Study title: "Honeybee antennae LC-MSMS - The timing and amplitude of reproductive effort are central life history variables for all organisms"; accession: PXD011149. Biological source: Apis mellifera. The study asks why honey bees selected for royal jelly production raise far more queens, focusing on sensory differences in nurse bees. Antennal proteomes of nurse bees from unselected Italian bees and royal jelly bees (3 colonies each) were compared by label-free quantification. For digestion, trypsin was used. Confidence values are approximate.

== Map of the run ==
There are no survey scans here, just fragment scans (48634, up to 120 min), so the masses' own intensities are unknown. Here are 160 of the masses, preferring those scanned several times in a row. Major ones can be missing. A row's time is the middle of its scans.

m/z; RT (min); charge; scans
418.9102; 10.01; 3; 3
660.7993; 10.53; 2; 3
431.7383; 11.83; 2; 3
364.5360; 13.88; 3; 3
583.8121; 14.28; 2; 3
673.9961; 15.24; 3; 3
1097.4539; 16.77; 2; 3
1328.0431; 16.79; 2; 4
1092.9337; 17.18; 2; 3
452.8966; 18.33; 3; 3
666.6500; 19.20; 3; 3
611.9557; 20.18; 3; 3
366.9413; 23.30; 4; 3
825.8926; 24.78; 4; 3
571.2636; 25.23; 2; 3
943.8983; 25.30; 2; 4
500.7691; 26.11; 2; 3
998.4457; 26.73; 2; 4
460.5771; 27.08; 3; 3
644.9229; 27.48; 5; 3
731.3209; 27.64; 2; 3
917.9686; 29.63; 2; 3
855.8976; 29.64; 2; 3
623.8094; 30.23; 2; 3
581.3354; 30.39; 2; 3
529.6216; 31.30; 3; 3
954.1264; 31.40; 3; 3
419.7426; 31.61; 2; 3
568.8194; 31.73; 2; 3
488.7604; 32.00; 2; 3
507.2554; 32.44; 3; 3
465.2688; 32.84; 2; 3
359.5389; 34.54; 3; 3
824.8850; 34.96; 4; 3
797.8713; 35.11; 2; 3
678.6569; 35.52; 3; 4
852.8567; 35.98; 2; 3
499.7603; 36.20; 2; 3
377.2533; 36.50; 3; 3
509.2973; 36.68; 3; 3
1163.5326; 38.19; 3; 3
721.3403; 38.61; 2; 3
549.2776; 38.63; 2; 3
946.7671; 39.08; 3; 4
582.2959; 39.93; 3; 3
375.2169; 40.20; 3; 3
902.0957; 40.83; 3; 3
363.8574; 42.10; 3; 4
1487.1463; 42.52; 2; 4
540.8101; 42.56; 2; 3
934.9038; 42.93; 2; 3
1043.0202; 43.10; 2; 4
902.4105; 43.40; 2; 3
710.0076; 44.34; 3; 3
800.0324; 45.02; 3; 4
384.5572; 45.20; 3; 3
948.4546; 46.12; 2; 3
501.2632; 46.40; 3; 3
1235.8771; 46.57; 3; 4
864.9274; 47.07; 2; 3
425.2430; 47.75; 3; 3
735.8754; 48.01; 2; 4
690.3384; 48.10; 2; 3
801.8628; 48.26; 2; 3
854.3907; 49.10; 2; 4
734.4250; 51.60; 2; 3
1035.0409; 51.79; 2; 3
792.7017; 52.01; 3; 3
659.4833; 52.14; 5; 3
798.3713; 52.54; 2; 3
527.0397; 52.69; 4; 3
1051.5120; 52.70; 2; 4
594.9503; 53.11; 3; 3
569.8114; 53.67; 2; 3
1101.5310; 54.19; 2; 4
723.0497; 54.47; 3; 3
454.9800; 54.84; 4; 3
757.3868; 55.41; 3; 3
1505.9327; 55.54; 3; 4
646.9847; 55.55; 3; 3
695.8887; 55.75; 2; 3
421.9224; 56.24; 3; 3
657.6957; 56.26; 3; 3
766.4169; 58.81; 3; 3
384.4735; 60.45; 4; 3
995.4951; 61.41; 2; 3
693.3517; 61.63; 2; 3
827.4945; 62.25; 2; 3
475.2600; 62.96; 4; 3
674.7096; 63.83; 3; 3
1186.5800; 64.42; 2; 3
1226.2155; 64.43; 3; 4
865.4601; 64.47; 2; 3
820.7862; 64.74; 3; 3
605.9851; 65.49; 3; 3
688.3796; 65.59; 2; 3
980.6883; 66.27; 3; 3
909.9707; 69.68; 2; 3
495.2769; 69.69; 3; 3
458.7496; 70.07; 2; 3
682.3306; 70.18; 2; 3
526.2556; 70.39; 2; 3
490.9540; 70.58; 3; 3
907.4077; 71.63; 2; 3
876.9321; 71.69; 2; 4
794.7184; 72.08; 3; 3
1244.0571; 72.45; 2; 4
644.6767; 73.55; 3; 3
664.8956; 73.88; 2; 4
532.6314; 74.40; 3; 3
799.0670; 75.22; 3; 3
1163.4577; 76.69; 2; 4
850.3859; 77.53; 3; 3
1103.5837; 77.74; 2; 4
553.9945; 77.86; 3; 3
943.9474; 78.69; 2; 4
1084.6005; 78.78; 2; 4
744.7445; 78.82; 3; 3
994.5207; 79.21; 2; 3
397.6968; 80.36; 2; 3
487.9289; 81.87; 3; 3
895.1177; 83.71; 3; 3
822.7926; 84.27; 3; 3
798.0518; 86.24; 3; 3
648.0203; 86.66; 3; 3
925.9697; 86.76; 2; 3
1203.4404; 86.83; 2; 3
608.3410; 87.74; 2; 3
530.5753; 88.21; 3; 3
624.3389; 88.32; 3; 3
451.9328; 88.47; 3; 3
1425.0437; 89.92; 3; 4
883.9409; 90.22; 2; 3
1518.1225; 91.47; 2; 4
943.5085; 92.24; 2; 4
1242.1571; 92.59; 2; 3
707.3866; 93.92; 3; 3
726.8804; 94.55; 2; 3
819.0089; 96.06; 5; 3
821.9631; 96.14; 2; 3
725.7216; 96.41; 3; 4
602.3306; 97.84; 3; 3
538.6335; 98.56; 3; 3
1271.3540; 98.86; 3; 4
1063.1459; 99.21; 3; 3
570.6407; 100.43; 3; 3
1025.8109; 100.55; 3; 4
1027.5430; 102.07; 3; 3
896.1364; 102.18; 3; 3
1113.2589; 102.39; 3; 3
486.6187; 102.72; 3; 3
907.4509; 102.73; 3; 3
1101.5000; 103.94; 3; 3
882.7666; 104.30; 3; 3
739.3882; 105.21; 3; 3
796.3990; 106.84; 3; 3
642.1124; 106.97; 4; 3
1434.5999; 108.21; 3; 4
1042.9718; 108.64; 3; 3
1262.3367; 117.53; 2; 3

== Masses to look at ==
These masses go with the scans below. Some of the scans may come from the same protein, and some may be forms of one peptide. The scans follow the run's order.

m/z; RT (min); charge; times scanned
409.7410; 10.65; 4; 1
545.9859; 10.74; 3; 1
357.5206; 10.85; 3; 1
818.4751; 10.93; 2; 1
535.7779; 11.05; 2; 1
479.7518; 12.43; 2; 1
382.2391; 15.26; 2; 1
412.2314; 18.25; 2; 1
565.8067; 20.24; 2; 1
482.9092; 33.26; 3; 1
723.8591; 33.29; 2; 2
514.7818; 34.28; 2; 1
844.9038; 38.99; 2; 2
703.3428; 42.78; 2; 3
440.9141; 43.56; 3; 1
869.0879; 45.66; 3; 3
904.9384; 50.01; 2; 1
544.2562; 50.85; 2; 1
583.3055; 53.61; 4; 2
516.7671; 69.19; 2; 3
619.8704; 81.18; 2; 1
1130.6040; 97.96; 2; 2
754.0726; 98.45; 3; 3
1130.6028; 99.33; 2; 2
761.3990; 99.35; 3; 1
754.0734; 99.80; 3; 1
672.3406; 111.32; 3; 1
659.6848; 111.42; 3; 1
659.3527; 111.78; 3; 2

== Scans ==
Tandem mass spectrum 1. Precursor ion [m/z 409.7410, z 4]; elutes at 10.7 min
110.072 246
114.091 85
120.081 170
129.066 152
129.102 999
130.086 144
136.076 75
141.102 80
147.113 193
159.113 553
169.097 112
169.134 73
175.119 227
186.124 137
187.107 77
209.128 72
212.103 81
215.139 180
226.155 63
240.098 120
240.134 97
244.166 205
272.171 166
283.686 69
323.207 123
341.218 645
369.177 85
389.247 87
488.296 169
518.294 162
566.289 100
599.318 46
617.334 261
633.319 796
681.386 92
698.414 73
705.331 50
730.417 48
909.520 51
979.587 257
Ions assigned: 147.11 is y1, 244.17 is y2, 341.22 is y3, 698.41 is y6, 979.59 is y9, 129.10 is y1-H2O, 130.09 is y1-NH3, 226.16 is y2-H2O, 323.21 is y3-H2O, 681.39 is y6-NH3, 215.14 is a2
Possible identities: {"IEQTGKPAIQTKPPK": 0.90}

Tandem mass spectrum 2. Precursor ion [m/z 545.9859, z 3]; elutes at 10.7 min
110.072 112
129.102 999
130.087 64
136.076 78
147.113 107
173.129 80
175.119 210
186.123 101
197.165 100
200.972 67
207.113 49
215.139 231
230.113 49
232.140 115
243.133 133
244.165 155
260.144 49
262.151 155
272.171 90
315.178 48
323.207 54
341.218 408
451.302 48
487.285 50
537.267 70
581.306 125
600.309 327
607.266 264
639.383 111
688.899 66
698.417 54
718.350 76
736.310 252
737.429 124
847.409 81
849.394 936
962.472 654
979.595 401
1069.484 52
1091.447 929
The same neutral mass as scan 1, in a different charge state and at about the same time. The peaks in common include that scan's y1, y2, y3, y6 and y9.
Ions assigned: 147.11 is y1, 244.17 is y2, 341.22 is y3, 698.42 is y6, 979.60 is y9, 243.13 is b2, 129.10 is y1-H2O, 130.09 is y1-NH3, 323.21 is y3-H2O, 451.30 is y4-H2O, 688.90 is y13-NH3²⁺, 215.14 is a2, 639.38 is int(PAIQTK)
Possible identities: {"IEQTGKPAIQTKPPK": 0.90}

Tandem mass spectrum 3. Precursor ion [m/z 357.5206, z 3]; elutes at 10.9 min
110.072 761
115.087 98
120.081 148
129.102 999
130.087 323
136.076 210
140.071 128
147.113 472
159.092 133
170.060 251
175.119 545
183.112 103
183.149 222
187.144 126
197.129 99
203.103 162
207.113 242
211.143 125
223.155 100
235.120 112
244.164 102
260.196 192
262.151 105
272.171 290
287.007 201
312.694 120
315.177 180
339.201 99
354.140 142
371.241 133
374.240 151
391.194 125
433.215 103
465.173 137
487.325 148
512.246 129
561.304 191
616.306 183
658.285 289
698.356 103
Ions assigned: 147.11 is y1, 260.20 is y2, 374.24 is y3, 487.33 is y4, 244.16 is y4²⁺, 312.69 is y5²⁺, 129.10 is y1-H2O, 130.09 is y1-NH3, 203.10 is a2, 354.14 is int(SEH), 110.07 is Imm-H
Possible identities: {"TESEHINLK": 0.99}

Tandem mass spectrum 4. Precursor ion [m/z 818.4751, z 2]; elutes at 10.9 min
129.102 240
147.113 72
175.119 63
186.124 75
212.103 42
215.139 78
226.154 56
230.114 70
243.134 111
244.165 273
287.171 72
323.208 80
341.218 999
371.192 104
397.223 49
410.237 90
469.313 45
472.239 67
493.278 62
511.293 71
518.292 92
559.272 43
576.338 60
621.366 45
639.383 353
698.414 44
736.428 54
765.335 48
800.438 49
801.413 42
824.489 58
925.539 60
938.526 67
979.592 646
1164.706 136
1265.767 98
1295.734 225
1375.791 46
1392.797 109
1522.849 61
Same neutral mass as scan 2, at another charge and at about the same time. Shared peaks include that scan's b2, y1, y2, y3, y6 and y9.
Ions assigned: 147.11 is y1, 244.17 is y2, 341.22 is y3, 469.31 is y4, 698.41 is y6, 979.59 is y9, 1164.71 is y11, 1265.77 is y12, 1522.85 is y14, 243.13 is b2, 371.19 is b3, 472.24 is b4, 938.53 is b9, 1295.73 is b12, 1392.80 is b13, 129.10 is y1-H2O, 226.15 is y2-H2O, 323.21 is y3-H2O, 1375.79 is y13-H2O, 215.14 is a2, 186.12 is int(GK), 212.10 is int(QT-H2O), 230.11 is int(QT), 287.17 is int(TGK), 410.24 is int(PAIQ), 639.38 is int(PAIQTK)
Possible identities: {"IEQTGKPAIQTKPPK": 0.99}

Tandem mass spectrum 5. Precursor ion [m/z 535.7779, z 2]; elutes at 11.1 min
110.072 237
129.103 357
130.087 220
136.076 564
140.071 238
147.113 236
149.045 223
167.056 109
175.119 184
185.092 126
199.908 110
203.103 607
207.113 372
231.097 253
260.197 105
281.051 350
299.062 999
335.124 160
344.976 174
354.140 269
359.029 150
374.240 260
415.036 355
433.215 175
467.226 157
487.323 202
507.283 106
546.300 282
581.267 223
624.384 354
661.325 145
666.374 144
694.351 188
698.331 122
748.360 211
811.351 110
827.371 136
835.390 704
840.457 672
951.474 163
Same neutral mass as scan 3, in a different charge state and at about the same time. Recurring here: that scan's y1, y2, y3 and y4.
Ions assigned: 147.11 is y1, 260.20 is y2, 374.24 is y3, 487.32 is y4, 624.38 is y5, 840.46 is y7, 231.10 is b2, 811.35 is b7, 129.10 is y1-H2O, 130.09 is y1-NH3, 203.10 is a2, 354.14 is int(SEH), 467.23 is int(SEHI), 110.07 is Imm-H
Possible identities: {"TESEHINLK": 0.99}
Likely co-fragmented peptide: AYSSDISGNR [z=2] - 175.12 is y1, 433.22 is y4, 546.30 is y5, 661.33 is y6, 748.36 is y7, 835.39 is y8

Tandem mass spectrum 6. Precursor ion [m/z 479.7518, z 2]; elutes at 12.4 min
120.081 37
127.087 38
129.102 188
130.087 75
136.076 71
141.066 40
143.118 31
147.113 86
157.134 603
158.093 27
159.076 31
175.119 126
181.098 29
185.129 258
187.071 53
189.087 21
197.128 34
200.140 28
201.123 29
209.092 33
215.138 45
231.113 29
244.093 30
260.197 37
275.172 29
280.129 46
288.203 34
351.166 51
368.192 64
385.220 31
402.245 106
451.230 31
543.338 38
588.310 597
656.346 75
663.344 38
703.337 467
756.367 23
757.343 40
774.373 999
Ions assigned: 175.12 is y1, 288.20 is y2, 402.25 is y3, 588.31 is y5, 703.34 is y6, 774.37 is y7, 185.13 is b2, 158.09 is y1-NH3, 385.22 is y3-NH3, 756.37 is y7-H2O, 757.34 is y7-NH3, 157.13 is a2, 159.08 is int(AD-CO), 187.07 is int(AD), 244.09 is int(EN)
Possible identities: {"ALADGENLR": 0.99}

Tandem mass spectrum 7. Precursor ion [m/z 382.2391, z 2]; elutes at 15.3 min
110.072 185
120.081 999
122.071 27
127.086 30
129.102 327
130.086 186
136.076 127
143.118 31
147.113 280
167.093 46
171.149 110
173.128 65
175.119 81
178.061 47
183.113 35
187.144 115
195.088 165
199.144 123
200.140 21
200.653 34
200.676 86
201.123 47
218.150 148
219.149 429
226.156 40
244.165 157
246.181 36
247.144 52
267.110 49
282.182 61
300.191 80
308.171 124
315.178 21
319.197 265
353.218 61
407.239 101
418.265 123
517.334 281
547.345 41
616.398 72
Ions assigned: 147.11 is y1, 218.15 is y2, 319.20 is y3, 418.27 is y4, 517.33 is y5, 616.40 is y6, 247.14 is b2, 129.10 is y1-H2O, 130.09 is y1-NH3, 200.14 is y2-H2O, 201.12 is y2-NH3, 300.19 is y6-NH3²⁺, 219.15 is a2, 171.15 is int(VV-CO), 199.14 is int(VV), 120.08 is Imm-F
Possible identities: {"FVVVTAK": 0.99}

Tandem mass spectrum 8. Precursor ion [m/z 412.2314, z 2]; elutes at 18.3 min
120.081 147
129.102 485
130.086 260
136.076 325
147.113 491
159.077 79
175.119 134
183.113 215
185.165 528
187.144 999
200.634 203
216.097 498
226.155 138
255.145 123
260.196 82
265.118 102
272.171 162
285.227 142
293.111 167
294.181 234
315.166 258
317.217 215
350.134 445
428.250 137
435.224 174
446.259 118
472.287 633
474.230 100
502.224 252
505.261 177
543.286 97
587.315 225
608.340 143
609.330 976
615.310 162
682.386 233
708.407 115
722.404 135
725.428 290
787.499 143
Ions assigned: 147.11 is y1, 260.20 is y2, 317.22 is y3, 446.26 is y4, 609.33 is y5, 722.40 is y6, 129.10 is y1-H2O, 130.09 is y1-NH3, 428.25 is y4-H2O, 187.14 is a2, 350.13 is int(YEG), 136.08 is Imm-Y
Possible identities: {"TLYEGLK": 0.99}

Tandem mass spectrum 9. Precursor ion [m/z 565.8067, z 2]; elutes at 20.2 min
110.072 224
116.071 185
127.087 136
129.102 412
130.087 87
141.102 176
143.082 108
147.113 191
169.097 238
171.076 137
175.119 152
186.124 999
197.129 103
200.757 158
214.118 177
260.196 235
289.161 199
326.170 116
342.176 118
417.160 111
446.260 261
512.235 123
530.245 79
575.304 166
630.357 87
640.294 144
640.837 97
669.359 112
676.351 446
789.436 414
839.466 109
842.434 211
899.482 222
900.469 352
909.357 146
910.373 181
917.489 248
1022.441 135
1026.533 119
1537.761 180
Ions assigned: 147.11 is y1, 260.20 is y2, 446.26 is y4, 575.30 is y5, 676.35 is y6, 789.44 is y7, 917.49 is y8, 214.12 is b2, 342.18 is b3, 129.10 is y1-H2O, 130.09 is y1-NH3, 899.48 is y8-H2O, 900.47 is y8-NH3, 186.12 is a2, 417.16 is int(TEGE)
Possible identities: {"NVQLTEGEIK": 0.99}

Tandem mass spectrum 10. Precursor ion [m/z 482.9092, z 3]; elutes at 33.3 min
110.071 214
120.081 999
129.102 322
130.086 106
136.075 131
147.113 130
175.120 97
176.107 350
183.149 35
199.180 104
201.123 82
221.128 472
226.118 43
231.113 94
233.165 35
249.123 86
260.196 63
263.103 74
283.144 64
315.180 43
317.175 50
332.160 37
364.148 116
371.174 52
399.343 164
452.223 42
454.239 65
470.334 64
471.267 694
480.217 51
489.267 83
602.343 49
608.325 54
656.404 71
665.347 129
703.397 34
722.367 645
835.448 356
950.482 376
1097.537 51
Ions assigned: 175.12 is y1, 471.27 is y4, 608.33 is y5, 665.35 is y6, 722.37 is y7, 835.45 is y8, 950.48 is y9, 1097.54 is y10, 249.12 is b2, 454.24 is y4-NH3, 231.11 is b2-H2O, 332.16 is b3-H2O, 221.13 is a2, 226.12 is int(PQ), 263.10 is int(FD), 364.15 is int(TFD), 110.07 is Imm-H, 120.08 is Imm-F
Possible identities: {"FTTFDLGGHPQAR": 0.99}

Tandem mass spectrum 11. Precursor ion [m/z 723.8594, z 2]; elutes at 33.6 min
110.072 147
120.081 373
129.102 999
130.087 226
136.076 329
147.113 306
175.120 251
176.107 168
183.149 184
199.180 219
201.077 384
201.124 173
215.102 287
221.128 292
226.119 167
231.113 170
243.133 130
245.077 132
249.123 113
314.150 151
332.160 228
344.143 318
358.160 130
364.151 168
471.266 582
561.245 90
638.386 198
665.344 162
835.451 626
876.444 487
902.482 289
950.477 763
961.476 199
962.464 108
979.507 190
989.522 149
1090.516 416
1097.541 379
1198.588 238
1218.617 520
The same neutral mass as scan 10, at another charge and at about the same time. The peaks in common include scan 10's b2, y1, y4, y6, y8, y9 and y10.
Ions assigned: 175.12 is y1, 471.27 is y4, 665.34 is y6, 835.45 is y8, 950.48 is y9, 1097.54 is y10, 1198.59 is y11, 249.12 is b2, 231.11 is b2-H2O, 332.16 is b3-H2O, 221.13 is a2, 364.15 is int(TFD), 110.07 is Imm-H, 120.08 is Imm-F
Possible identities: {"FTTFDLGGHPQAR": 0.99}

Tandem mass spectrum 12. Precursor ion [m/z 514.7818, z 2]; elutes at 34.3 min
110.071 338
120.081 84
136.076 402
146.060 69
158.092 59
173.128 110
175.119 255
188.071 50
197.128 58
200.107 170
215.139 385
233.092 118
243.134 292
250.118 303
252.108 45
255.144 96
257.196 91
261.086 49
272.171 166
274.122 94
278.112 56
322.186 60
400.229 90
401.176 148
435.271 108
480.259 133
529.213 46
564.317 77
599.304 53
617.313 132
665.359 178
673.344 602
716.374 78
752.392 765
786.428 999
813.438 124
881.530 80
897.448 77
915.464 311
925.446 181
Ions assigned: 175.12 is y1, 272.17 is y2, 400.23 is y3, 673.34 is y5, 786.43 is y6, 915.46 is y7, 243.13 is b2, 158.09 is y1-NH3, 255.14 is y2-NH3, 215.14 is a2, 274.12 is int(LC[+57.0215])
Possible identities: {"LELC[+57.0215]LQPR": 0.99}

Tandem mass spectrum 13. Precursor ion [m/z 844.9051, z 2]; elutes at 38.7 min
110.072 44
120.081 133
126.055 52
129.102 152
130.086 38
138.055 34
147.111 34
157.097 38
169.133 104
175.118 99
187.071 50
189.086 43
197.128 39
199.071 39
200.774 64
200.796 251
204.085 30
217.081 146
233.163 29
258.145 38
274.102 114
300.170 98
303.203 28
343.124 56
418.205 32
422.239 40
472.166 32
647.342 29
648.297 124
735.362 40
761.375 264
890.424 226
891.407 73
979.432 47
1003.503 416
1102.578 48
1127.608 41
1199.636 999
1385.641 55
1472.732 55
Ions assigned: 175.12 is y1, 418.21 is y3, 648.30 is y5, 761.38 is y6, 890.42 is y7, 1003.50 is y8, 1102.58 is y9, 1199.64 is y10, 1472.73 is y13, 217.08 is b2, 1385.64 is b13, 199.07 is b2-H2O, 343.12 is b4-H2O, 472.17 is b5-H2O, 189.09 is a2, 169.13 is int(PV-CO), 187.07 is int(GE), 197.13 is int(PV), 274.10 is int(ESG)
Possible identities: {"SESGEPVLELTENER": 0.99}

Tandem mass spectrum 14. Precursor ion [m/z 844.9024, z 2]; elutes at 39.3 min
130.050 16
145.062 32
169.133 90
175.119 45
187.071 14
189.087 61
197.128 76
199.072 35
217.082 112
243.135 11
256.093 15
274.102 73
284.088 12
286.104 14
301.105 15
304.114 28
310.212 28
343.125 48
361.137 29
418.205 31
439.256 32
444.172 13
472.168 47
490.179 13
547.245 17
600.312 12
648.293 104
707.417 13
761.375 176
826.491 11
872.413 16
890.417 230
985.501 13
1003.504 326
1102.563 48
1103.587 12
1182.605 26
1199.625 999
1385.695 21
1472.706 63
Same precursor as scan 13. The peaks in common include that scan's y3, y5, y6, y7, y8, y9, y10 and y13.
Ions assigned: 175.12 is y1, 418.21 is y3, 547.25 is y4, 648.29 is y5, 761.38 is y6, 890.42 is y7, 1003.50 is y8, 1102.56 is y9, 1199.63 is y10, 600.31 is y10²⁺, 1385.70 is y12, 1472.71 is y13, 217.08 is b2, 304.11 is b3, 361.14 is b4, 490.18 is b5, 872.41 is y7-H2O, 985.50 is y8-H2O, 1182.61 is y10-NH3, 199.07 is b2-H2O, 286.10 is b3-H2O, 343.13 is b4-H2O, 472.17 is b5-H2O, 189.09 is a2, 145.06 is int(SG), 169.13 is int(PV-CO), 187.07 is int(GE), 197.13 is int(PV), 243.14 is int(LE), 256.09 is int(ESG-H2O), 274.10 is int(ESG), 310.21 is int(PVL), 439.26 is int(EPVL)
Possible identities: {"SESGEPVLELTENER": 0.99}

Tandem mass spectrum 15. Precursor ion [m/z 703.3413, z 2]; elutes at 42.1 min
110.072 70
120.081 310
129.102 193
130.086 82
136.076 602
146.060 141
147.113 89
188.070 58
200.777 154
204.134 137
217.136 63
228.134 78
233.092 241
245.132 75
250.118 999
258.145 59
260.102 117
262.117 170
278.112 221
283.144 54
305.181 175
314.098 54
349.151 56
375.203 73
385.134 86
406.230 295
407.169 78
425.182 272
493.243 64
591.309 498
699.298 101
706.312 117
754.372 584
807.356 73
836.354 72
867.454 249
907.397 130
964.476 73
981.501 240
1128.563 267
Ions assigned: 147.11 is y1, 204.13 is y2, 305.18 is y3, 406.23 is y4, 591.31 is y6, 754.37 is y7, 867.45 is y8, 981.50 is y9, 1128.56 is y10, 278.11 is b2, 425.18 is b3, 129.10 is y1-H2O, 130.09 is y1-NH3, 964.48 is y9-NH3, 260.10 is b2-H2O, 407.17 is b3-H2O, 250.12 is a2, 228.13 is int(NL), 262.12 is int(FN), 349.15 is int(YGQ), 375.20 is int(FNL), 120.08 is Imm-F, 136.08 is Imm-Y
Possible identities: {"NYFNLYGQTTGK": 0.99}

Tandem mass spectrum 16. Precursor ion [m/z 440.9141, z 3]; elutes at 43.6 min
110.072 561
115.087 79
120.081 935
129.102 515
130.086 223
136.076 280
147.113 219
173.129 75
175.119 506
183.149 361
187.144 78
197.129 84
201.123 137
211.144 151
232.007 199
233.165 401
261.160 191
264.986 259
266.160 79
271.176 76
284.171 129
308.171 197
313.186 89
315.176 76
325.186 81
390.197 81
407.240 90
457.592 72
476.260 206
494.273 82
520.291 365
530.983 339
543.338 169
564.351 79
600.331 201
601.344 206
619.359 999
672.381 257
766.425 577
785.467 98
Ions assigned: 147.11 is y1, 390.20 is y3, 600.33 is y5, 308.17 is b3, 407.24 is b4, 494.27 is b5, 129.10 is y1-H2O, 130.09 is y1-NH3, 476.26 is b5-H2O, 110.07 is Imm-H
Possible identities: {"HGLVSLNPLNEK": 0.99}

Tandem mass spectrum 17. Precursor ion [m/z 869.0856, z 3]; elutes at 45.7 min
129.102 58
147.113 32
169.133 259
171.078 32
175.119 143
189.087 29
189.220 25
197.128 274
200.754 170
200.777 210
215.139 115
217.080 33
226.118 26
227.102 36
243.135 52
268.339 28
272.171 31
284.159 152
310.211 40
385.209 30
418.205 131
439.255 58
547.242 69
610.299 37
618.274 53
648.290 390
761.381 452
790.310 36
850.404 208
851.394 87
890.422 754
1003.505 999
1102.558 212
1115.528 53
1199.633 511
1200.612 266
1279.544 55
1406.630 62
Against scan 13, the neutral mass is about 916.44 Da heavier. Shared peaks include that scan's y1, y3, y5, y6, y7, y8 and y10.
Ions assigned: 175.12 is y1, 418.21 is y3, 547.24 is y4, 648.29 is y5, 761.38 is y6, 890.42 is y7, 1003.51 is y8, 1199.63 is y10, 189.09 is b2, 1406.63 is b13, 171.08 is b2-H2O, 284.16 is b3-H2O, 385.21 is b4-H2O, 1115.53 is b10-H2O, 169.13 is int(PV-CO), 197.13 is int(PV), 215.14 is int(TI), 217.08 is int(SE), 227.10 is int(EP), 243.14 is int(LE), 310.21 is int(PVL), 439.26 is int(EPVL)
Possible identities: {"STITEEQKSESGEPVLELTENER": 0.90}

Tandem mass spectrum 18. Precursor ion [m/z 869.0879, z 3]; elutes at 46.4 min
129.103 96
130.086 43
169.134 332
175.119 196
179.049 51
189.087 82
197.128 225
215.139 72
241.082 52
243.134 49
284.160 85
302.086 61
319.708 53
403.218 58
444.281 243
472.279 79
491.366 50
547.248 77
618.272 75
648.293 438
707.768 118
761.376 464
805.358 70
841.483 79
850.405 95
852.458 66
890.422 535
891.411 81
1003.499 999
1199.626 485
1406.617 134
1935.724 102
The same precursor as scan 17. Recurring here: scan 17's b13, y1, y4, y5, y6, y7, y8 and y10.
Ions assigned: 175.12 is y1, 547.25 is y4, 648.29 is y5, 761.38 is y6, 890.42 is y7, 1003.50 is y8, 1199.63 is y10, 189.09 is b2, 403.22 is b4, 1406.62 is b13, 284.16 is b3-H2O, 169.13 is int(PV-CO), 197.13 is int(PV), 215.14 is int(TI), 243.13 is int(LE)
Possible identities: {"STITEEQKSESGEPVLELTENER": 0.90}

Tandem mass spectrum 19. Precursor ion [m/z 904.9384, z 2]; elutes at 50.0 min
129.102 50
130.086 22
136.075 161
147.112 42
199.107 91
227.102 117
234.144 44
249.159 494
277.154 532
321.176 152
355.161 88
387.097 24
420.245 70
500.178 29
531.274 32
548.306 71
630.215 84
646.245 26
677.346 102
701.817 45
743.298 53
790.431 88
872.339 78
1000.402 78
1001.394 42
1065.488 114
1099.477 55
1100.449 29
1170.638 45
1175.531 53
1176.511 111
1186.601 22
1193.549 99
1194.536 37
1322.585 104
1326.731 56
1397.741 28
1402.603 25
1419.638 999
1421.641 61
Ions assigned: 147.11 is y1, 234.14 is y2, 321.18 is y3, 420.25 is y4, 548.31 is y5, 677.35 is y6, 790.43 is y7, 1065.49 is y9, 1193.55 is y10, 1322.59 is y11, 1419.64 is y12, 277.15 is b2, 129.10 is y1-H2O, 130.09 is y1-NH3, 531.27 is y5-NH3, 1175.53 is y10-H2O, 1176.51 is y10-NH3, 1402.60 is y12-NH3, 701.82 is y12-NH3²⁺, 249.16 is a2, 199.11 is int(PE-CO), 227.10 is int(PE), 355.16 is int(PEQ), 630.22 is int(PEQC[+57.0215]D), 743.30 is int(PEQC[+57.0215]DL), 136.08 is Imm-Y
Possible identities: {"YLIPEQC[+57.0215]DLEQVSSK": 0.99}

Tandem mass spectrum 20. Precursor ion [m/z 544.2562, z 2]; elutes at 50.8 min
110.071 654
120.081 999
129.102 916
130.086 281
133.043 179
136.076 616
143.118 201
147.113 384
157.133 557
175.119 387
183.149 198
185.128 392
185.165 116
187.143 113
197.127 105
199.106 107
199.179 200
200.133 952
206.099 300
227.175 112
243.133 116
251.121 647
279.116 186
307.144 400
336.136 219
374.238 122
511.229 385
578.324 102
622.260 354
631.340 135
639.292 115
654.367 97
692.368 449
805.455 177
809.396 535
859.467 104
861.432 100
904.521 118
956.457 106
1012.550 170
Ions assigned: 147.11 is y1, 307.14 is y2, 511.23 is y4, 639.29 is y5, 809.40 is y7, 956.46 is y8, 279.12 is b2, 336.14 is b3, 129.10 is y1-H2O, 130.09 is y1-NH3, 622.26 is y5-NH3, 251.12 is a2, 120.08 is Imm-F, 133.04 is Imm-C(cam)
Possible identities: {"MFGIQGFC[+57.0215]K": 0.99}
Likely co-fragmented peptide: AIVLNGFGGLK [z=2] - 185.13 is b2, 374.24 is y4, 578.32 is y6, 692.37 is y7, 805.46 is y8, 904.52 is y9

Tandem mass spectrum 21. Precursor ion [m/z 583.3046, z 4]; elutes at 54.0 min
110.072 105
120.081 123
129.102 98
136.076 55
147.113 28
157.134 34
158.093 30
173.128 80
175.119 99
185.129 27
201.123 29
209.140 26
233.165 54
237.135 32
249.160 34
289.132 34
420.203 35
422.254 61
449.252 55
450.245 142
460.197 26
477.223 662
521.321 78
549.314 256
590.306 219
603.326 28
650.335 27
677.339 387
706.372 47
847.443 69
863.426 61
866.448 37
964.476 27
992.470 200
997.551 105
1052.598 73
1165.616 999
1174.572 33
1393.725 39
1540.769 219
Ions assigned: 175.12 is y1, 420.20 is y3, 477.22 is y4, 590.31 is y5, 677.34 is y6, 185.13 is b2, 450.25 is b4, 549.31 is b5, 997.55 is b9, 706.37 is b13²⁺, 1540.77 is b14, 158.09 is y1-NH3, 289.13 is y2-NH3, 460.20 is y4-NH3, 1393.73 is b13-H2O, 157.13 is a2, 521.32 is a5, 173.13 is int(LS-CO), 201.12 is int(LS), 209.14 is int(HV-CO), 237.14 is int(HV), 449.25 is int(PTLH), 110.07 is Imm-H
Possible identities: {"LAQHVPTLHPTSEELSIGNMR": 0.99}

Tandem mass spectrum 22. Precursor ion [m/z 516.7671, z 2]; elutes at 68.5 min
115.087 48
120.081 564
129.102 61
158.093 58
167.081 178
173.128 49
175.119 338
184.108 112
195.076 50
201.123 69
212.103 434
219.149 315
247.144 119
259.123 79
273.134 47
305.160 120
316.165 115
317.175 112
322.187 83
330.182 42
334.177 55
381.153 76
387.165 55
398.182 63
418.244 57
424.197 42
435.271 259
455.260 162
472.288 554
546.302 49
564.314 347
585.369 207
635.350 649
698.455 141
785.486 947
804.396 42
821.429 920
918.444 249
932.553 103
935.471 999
Ions assigned: 175.12 is y1, 322.19 is y2, 435.27 is y3, 564.31 is y4, 635.35 is y5, 821.43 is y6, 935.47 is y7, 212.10 is b2, 398.18 is b3, 158.09 is y1-NH3, 305.16 is y2-NH3, 418.24 is y3-NH3, 546.30 is y4-H2O, 804.40 is y6-NH3, 918.44 is y7-NH3, 195.08 is b2-NH3, 381.15 is b3-NH3, 184.11 is a2, 387.17 is int(WAE), 120.08 is Imm-F
Possible identities: {"PNWAELFR": 0.99}

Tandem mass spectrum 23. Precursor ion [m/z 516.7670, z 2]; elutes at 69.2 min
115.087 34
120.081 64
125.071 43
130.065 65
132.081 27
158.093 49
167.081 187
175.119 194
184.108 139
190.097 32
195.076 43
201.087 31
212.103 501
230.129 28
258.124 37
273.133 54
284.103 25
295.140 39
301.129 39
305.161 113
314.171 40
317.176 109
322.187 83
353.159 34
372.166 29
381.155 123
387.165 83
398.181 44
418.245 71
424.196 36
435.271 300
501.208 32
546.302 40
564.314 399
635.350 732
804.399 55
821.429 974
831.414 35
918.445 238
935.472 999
Same precursor as scan 22. Shared peaks include scan 22's b3, y1, y2, y3, y4, y5, y6 and y7.
Ions assigned: 175.12 is y1, 322.19 is y2, 435.27 is y3, 564.31 is y4, 635.35 is y5, 821.43 is y6, 935.47 is y7, 212.10 is b2, 398.18 is b3, 158.09 is y1-NH3, 305.16 is y2-NH3, 418.25 is y3-NH3, 546.30 is y4-H2O, 804.40 is y6-NH3, 918.45 is y7-NH3, 195.08 is b2-NH3, 381.16 is b3-NH3, 184.11 is a2, 201.09 is int(AE), 230.13 is int(WA-CO), 258.12 is int(WA), 273.13 is int(NW-CO), 301.13 is int(NW), 314.17 is int(AEL), 372.17 is int(NWA), 387.17 is int(WAE), 501.21 is int(NWAE), 120.08 is Imm-F
Possible identities: {"PNWAELFR": 0.99}

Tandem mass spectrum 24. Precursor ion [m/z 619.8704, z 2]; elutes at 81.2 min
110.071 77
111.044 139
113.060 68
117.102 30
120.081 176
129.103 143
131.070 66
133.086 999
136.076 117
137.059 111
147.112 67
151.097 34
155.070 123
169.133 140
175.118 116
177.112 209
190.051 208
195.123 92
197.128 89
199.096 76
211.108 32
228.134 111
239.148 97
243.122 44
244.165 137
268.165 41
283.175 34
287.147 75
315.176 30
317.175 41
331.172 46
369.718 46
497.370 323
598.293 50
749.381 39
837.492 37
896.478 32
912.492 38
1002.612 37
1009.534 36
Ions assigned: no ion series assigned
Possible identities: none found

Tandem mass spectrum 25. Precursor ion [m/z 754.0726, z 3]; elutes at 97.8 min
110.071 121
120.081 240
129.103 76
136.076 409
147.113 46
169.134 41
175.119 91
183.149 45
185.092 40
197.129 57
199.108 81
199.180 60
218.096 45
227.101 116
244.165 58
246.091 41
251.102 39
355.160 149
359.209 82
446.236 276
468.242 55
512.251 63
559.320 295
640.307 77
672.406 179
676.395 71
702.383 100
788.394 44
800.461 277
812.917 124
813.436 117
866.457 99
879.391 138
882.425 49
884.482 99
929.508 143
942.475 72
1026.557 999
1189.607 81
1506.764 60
Ions assigned: 175.12 is y1, 446.24 is y4, 559.32 is y5, 672.41 is y6, 800.46 is y7, 929.51 is y8, 1026.56 is y9, 788.39 is b7, 199.18 is a2, 185.09 is int(SP), 199.11 is int(PE-CO), 227.10 is int(PE), 355.16 is int(PEQ), 468.24 is int(PEQL), 120.08 is Imm-F, 136.08 is Imm-Y
Possible identities: {"LLDQNFGLGLYPEQLLSPSR": 0.99}

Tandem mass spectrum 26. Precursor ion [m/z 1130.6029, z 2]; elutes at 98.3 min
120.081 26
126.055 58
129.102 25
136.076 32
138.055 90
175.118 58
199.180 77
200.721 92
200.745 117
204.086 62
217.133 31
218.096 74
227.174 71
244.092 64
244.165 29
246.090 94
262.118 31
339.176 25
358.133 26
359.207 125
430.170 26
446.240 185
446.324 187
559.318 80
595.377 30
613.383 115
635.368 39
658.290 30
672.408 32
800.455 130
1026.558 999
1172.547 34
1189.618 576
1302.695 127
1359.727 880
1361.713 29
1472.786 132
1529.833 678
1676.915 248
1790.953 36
The same neutral mass as scan 25, at another charge. The peaks in common include that scan's y1, y4, y5, y6, y7 and y9.
Ions assigned: 175.12 is y1, 359.21 is y3, 446.24 is y4, 559.32 is y5, 672.41 is y6, 800.46 is y7, 1026.56 is y9, 1189.62 is y10, 1302.70 is y11, 1359.73 is y12, 1472.79 is y13, 1529.83 is y14, 1676.92 is y15, 1790.95 is y16, 227.17 is b2, 199.18 is a2, 244.09 is int(DQ), 262.12 is int(NF), 358.13 is int(DQN), 120.08 is Imm-F, 136.08 is Imm-Y
Possible identities: {"LLDQNFGLGLYPEQLLSPSR": 0.99}

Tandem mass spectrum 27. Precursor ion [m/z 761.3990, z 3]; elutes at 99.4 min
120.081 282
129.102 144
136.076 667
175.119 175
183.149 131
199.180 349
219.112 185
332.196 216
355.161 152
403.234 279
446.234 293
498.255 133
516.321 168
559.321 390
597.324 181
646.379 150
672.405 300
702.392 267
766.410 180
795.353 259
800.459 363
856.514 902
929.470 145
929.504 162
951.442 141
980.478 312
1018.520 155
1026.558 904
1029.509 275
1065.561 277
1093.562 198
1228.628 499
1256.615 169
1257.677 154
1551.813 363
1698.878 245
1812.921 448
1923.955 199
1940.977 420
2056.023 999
Ions assigned: no ion series assigned
Possible identities: no peptide assigned

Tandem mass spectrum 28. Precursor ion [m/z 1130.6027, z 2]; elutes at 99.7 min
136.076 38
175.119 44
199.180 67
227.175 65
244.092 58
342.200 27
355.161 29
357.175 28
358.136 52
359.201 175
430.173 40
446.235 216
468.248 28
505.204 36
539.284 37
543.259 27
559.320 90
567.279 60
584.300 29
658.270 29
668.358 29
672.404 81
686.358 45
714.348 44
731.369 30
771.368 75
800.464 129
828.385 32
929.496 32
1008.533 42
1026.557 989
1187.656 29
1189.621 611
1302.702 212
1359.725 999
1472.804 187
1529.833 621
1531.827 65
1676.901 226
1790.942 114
The same precursor as scan 26. The peaks in common include scan 26's y9, y10, y11, y12, y13, y14, y15 and y16.
Ions assigned: 175.12 is y1, 359.20 is y3, 446.24 is y4, 559.32 is y5, 672.40 is y6, 800.46 is y7, 929.50 is y8, 1026.56 is y9, 1189.62 is y10, 1302.70 is y11, 1359.73 is y12, 1472.80 is y13, 1529.83 is y14, 1676.90 is y15, 1790.94 is y16, 227.18 is b2, 342.20 is b3, 584.30 is b5, 731.37 is b6, 567.28 is b5-NH3, 714.35 is b6-NH3, 771.37 is b7-NH3, 199.18 is a2, 244.09 is int(DQ), 355.16 is int(PEQ), 357.18 is int(LDQ), 358.14 is int(DQN), 468.25 is int(PEQL), 505.20 is int(DQNF), 668.36 is int(PEQLLS), 136.08 is Imm-Y
Possible identities: {"LLDQNFGLGLYPEQLLSPSR": 0.99}

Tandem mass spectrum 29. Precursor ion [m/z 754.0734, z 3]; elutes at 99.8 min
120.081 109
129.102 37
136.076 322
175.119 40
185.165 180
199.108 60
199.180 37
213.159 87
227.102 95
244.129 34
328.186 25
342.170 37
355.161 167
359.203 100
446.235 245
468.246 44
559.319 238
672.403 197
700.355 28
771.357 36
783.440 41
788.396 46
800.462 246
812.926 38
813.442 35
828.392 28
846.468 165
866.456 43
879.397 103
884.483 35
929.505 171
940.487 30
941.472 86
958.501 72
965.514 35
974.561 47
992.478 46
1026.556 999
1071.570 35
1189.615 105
The same precursor as scan 25, but 2 min later. Shared peaks include scan 25's b7, y1, y4, y5, y6, y7, y8 and y9.
Ions assigned: 175.12 is y1, 359.20 is y3, 446.24 is y4, 559.32 is y5, 672.40 is y6, 800.46 is y7, 929.51 is y8, 1026.56 is y9, 1189.62 is y10, 788.40 is b7, 958.50 is b9, 783.44 is y7-NH3, 940.49 is b9-H2O, 941.47 is b9-NH3, 199.18 is a2, 199.11 is int(PE-CO), 227.10 is int(PE), 355.16 is int(PEQ), 468.25 is int(PEQL), 120.08 is Imm-F, 136.08 is Imm-Y
Possible identities: {"LLDQNFGLGLYPEQLLSPSR": 0.99}

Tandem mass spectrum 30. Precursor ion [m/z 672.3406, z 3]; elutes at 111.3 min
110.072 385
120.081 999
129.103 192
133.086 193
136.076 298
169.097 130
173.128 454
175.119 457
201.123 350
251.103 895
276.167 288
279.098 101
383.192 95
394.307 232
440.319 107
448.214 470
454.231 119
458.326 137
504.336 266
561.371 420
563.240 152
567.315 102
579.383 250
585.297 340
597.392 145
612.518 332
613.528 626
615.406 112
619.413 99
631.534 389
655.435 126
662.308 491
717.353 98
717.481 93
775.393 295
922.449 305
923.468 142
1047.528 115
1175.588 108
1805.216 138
Ions assigned: 175.12 is y1, 448.21 is y4, 563.24 is y5, 662.31 is y6, 775.39 is y7, 279.10 is b2, 251.10 is a2, 169.10 is int(PA), 383.19 is int(PAVD), 454.23 is int(PAVDA), 567.32 is int(PAVDAI), 120.08 is Imm-F, 136.08 is Imm-Y
Possible identities: {"DYFPAVDAIVFLVDASDR via the M+2 peak": 0.90}

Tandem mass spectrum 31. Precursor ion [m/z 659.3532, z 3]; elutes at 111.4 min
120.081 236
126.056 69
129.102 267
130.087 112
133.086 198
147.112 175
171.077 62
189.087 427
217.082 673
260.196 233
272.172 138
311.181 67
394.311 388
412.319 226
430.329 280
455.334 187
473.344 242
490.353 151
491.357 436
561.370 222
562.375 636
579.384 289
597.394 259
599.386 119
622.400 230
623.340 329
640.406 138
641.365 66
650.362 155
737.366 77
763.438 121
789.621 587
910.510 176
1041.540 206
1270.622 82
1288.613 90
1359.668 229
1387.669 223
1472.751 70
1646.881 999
Ions assigned: 147.11 is y1, 260.20 is y2, 737.37 is y6, 1646.88 is y14, 217.08 is b2, 129.10 is y1-H2O, 130.09 is y1-NH3, 189.09 is a2, 311.18 is int(PGR), 650.36 is int(PGRPLE), 120.08 is Imm-F
Possible identities: {"SEIPGRPLELFMC[+57.0215]SVLK": 0.90}

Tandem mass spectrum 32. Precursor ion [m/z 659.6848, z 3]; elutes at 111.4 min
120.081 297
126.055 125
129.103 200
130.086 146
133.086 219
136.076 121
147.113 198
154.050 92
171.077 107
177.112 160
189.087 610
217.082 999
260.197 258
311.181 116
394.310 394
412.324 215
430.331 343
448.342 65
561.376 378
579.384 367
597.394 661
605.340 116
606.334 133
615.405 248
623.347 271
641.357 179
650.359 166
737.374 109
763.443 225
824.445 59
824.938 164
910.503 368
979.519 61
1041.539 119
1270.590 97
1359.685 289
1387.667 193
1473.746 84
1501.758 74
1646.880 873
Ions assigned: 147.11 is y1, 260.20 is y2, 606.33 is y5, 737.37 is y6, 1646.88 is y14, 217.08 is b2, 979.52 is b9, 129.10 is y1-H2O, 130.09 is y1-NH3, 189.09 is a2, 311.18 is int(PGR), 650.36 is int(PGRPLE), 120.08 is Imm-F
Possible identities: {"SEIPGRPLELFMC[+57.0215]SVLK via the M+1 peak": 0.90}

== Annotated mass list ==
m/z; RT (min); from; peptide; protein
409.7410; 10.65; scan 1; IEQTGKPAIQTKPPK; Protein lethal(2)essential for life (A0A7M7FYH1)
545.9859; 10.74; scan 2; IEQTGKPAIQTKPPK; Protein lethal(2)essential for life (A0A7M7FYH1)
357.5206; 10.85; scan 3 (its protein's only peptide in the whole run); TESEHINLK; Small ubiquitin-related modifier (A0A7M7TFK9) (rests on one peptide)
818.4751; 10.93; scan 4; IEQTGKPAIQTKPPK; Protein lethal(2)essential for life (A0A7M7FYH1)
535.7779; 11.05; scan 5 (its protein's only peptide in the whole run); TESEHINLK; Small ubiquitin-related modifier (A0A7M7TFK9) (rests on one peptide)
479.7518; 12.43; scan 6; ALADGENLR; GrpE protein homolog (A0A7M7GSS6)
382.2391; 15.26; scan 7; FVVVTAK; Protein lethal(2)essential for life (A0A7M7FYH1)
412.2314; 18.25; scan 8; TLYEGLK; GrpE protein homolog (A0A7M7GSS6)
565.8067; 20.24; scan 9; NVQLTEGEIK; Serine/threonine-protein phosphatase (A0A7M7R3M8)
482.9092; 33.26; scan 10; FTTFDLGGHPQAR; small monomeric GTPase (A0A7M7GQI6)
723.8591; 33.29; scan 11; FTTFDLGGHPQAR; small monomeric GTPase (A0A7M7GQI6)
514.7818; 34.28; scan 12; LELC[+57.0215]LQPR; Protein lethal(2)essential for life (A0A7M7FYH1)
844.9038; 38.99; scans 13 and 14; SESGEPVLELTENER; GrpE protein homolog (A0A7M7GSS6)
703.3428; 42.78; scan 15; NYFNLYGQTTGK; small monomeric GTPase (A0A7M7GQI6)
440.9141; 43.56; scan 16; HGLVSLNPLNEK; GrpE protein homolog (A0A7M7GSS6)
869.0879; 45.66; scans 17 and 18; STITEEQKSESGEPVLELTENER; GrpE protein homolog (A0A7M7GSS6)
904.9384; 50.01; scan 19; YLIPEQC[+57.0215]DLEQVSSK; Protein lethal(2)essential for life (A0A7M7FYH1)
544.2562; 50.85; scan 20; MFGIQGFC[+57.0215]K; GrpE protein homolog (A0A7M7GSS6)
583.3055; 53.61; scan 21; LAQHVPTLHPTSEELSIGNMR; small monomeric GTPase (A0A7M7GQI6)
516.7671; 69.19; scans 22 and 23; PNWAELFR; Protein lethal(2)essential for life (A0A7M7FYH1)
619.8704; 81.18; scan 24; no label; -
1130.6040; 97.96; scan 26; LLDQNFGLGLYPEQLLSPSR; Protein lethal(2)essential for life (A0A7M7FYH1)
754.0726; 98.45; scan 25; LLDQNFGLGLYPEQLLSPSR; Protein lethal(2)essential for life (A0A7M7FYH1)
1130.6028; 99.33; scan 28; LLDQNFGLGLYPEQLLSPSR; Protein lethal(2)essential for life (A0A7M7FYH1)
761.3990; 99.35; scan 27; no label; -
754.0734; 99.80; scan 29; LLDQNFGLGLYPEQLLSPSR; Protein lethal(2)essential for life (A0A7M7FYH1)
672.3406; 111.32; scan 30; DYFPAVDAIVFLVDASDR via the M+2 peak; small monomeric GTPase (A0A7M7GQI6)
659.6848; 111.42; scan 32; SEIPGRPLELFMC[+57.0215]SVLK via the M+1 peak; small monomeric GTPase (A0A7M7GQI6)
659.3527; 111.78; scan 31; SEIPGRPLELFMC[+57.0215]SVLK; small monomeric GTPase (A0A7M7GQI6)

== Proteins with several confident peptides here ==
- Scans 1, 2, 4, 7, 12, 19, 22, 23, 25, 26, 28 and 29: 6 peptides of Protein lethal(2)essential for life (724274, A0A7M7FYH1). These scans cover residues 21-48, 57-64, 101-107, 126-140 and 167-181 of its 194 residues.
- Scans 6, 8, 13, 14, 16, 17, 18 and 20: 6 peptides of GrpE protein homolog (LOC551769, A0A7M7GSS6). These scans cover residues 50-72, 102-110, 122-130, 160-166 and 179-190 of its 237 residues.
- Scans 10, 11, 15, 21, 30, 31 and 32: 5 peptides of small monomeric GTPase (409613, A0A7M7GQI6). These scans cover residues 45-78, 83-100, 144-155 and 161-177 of its 193 residues.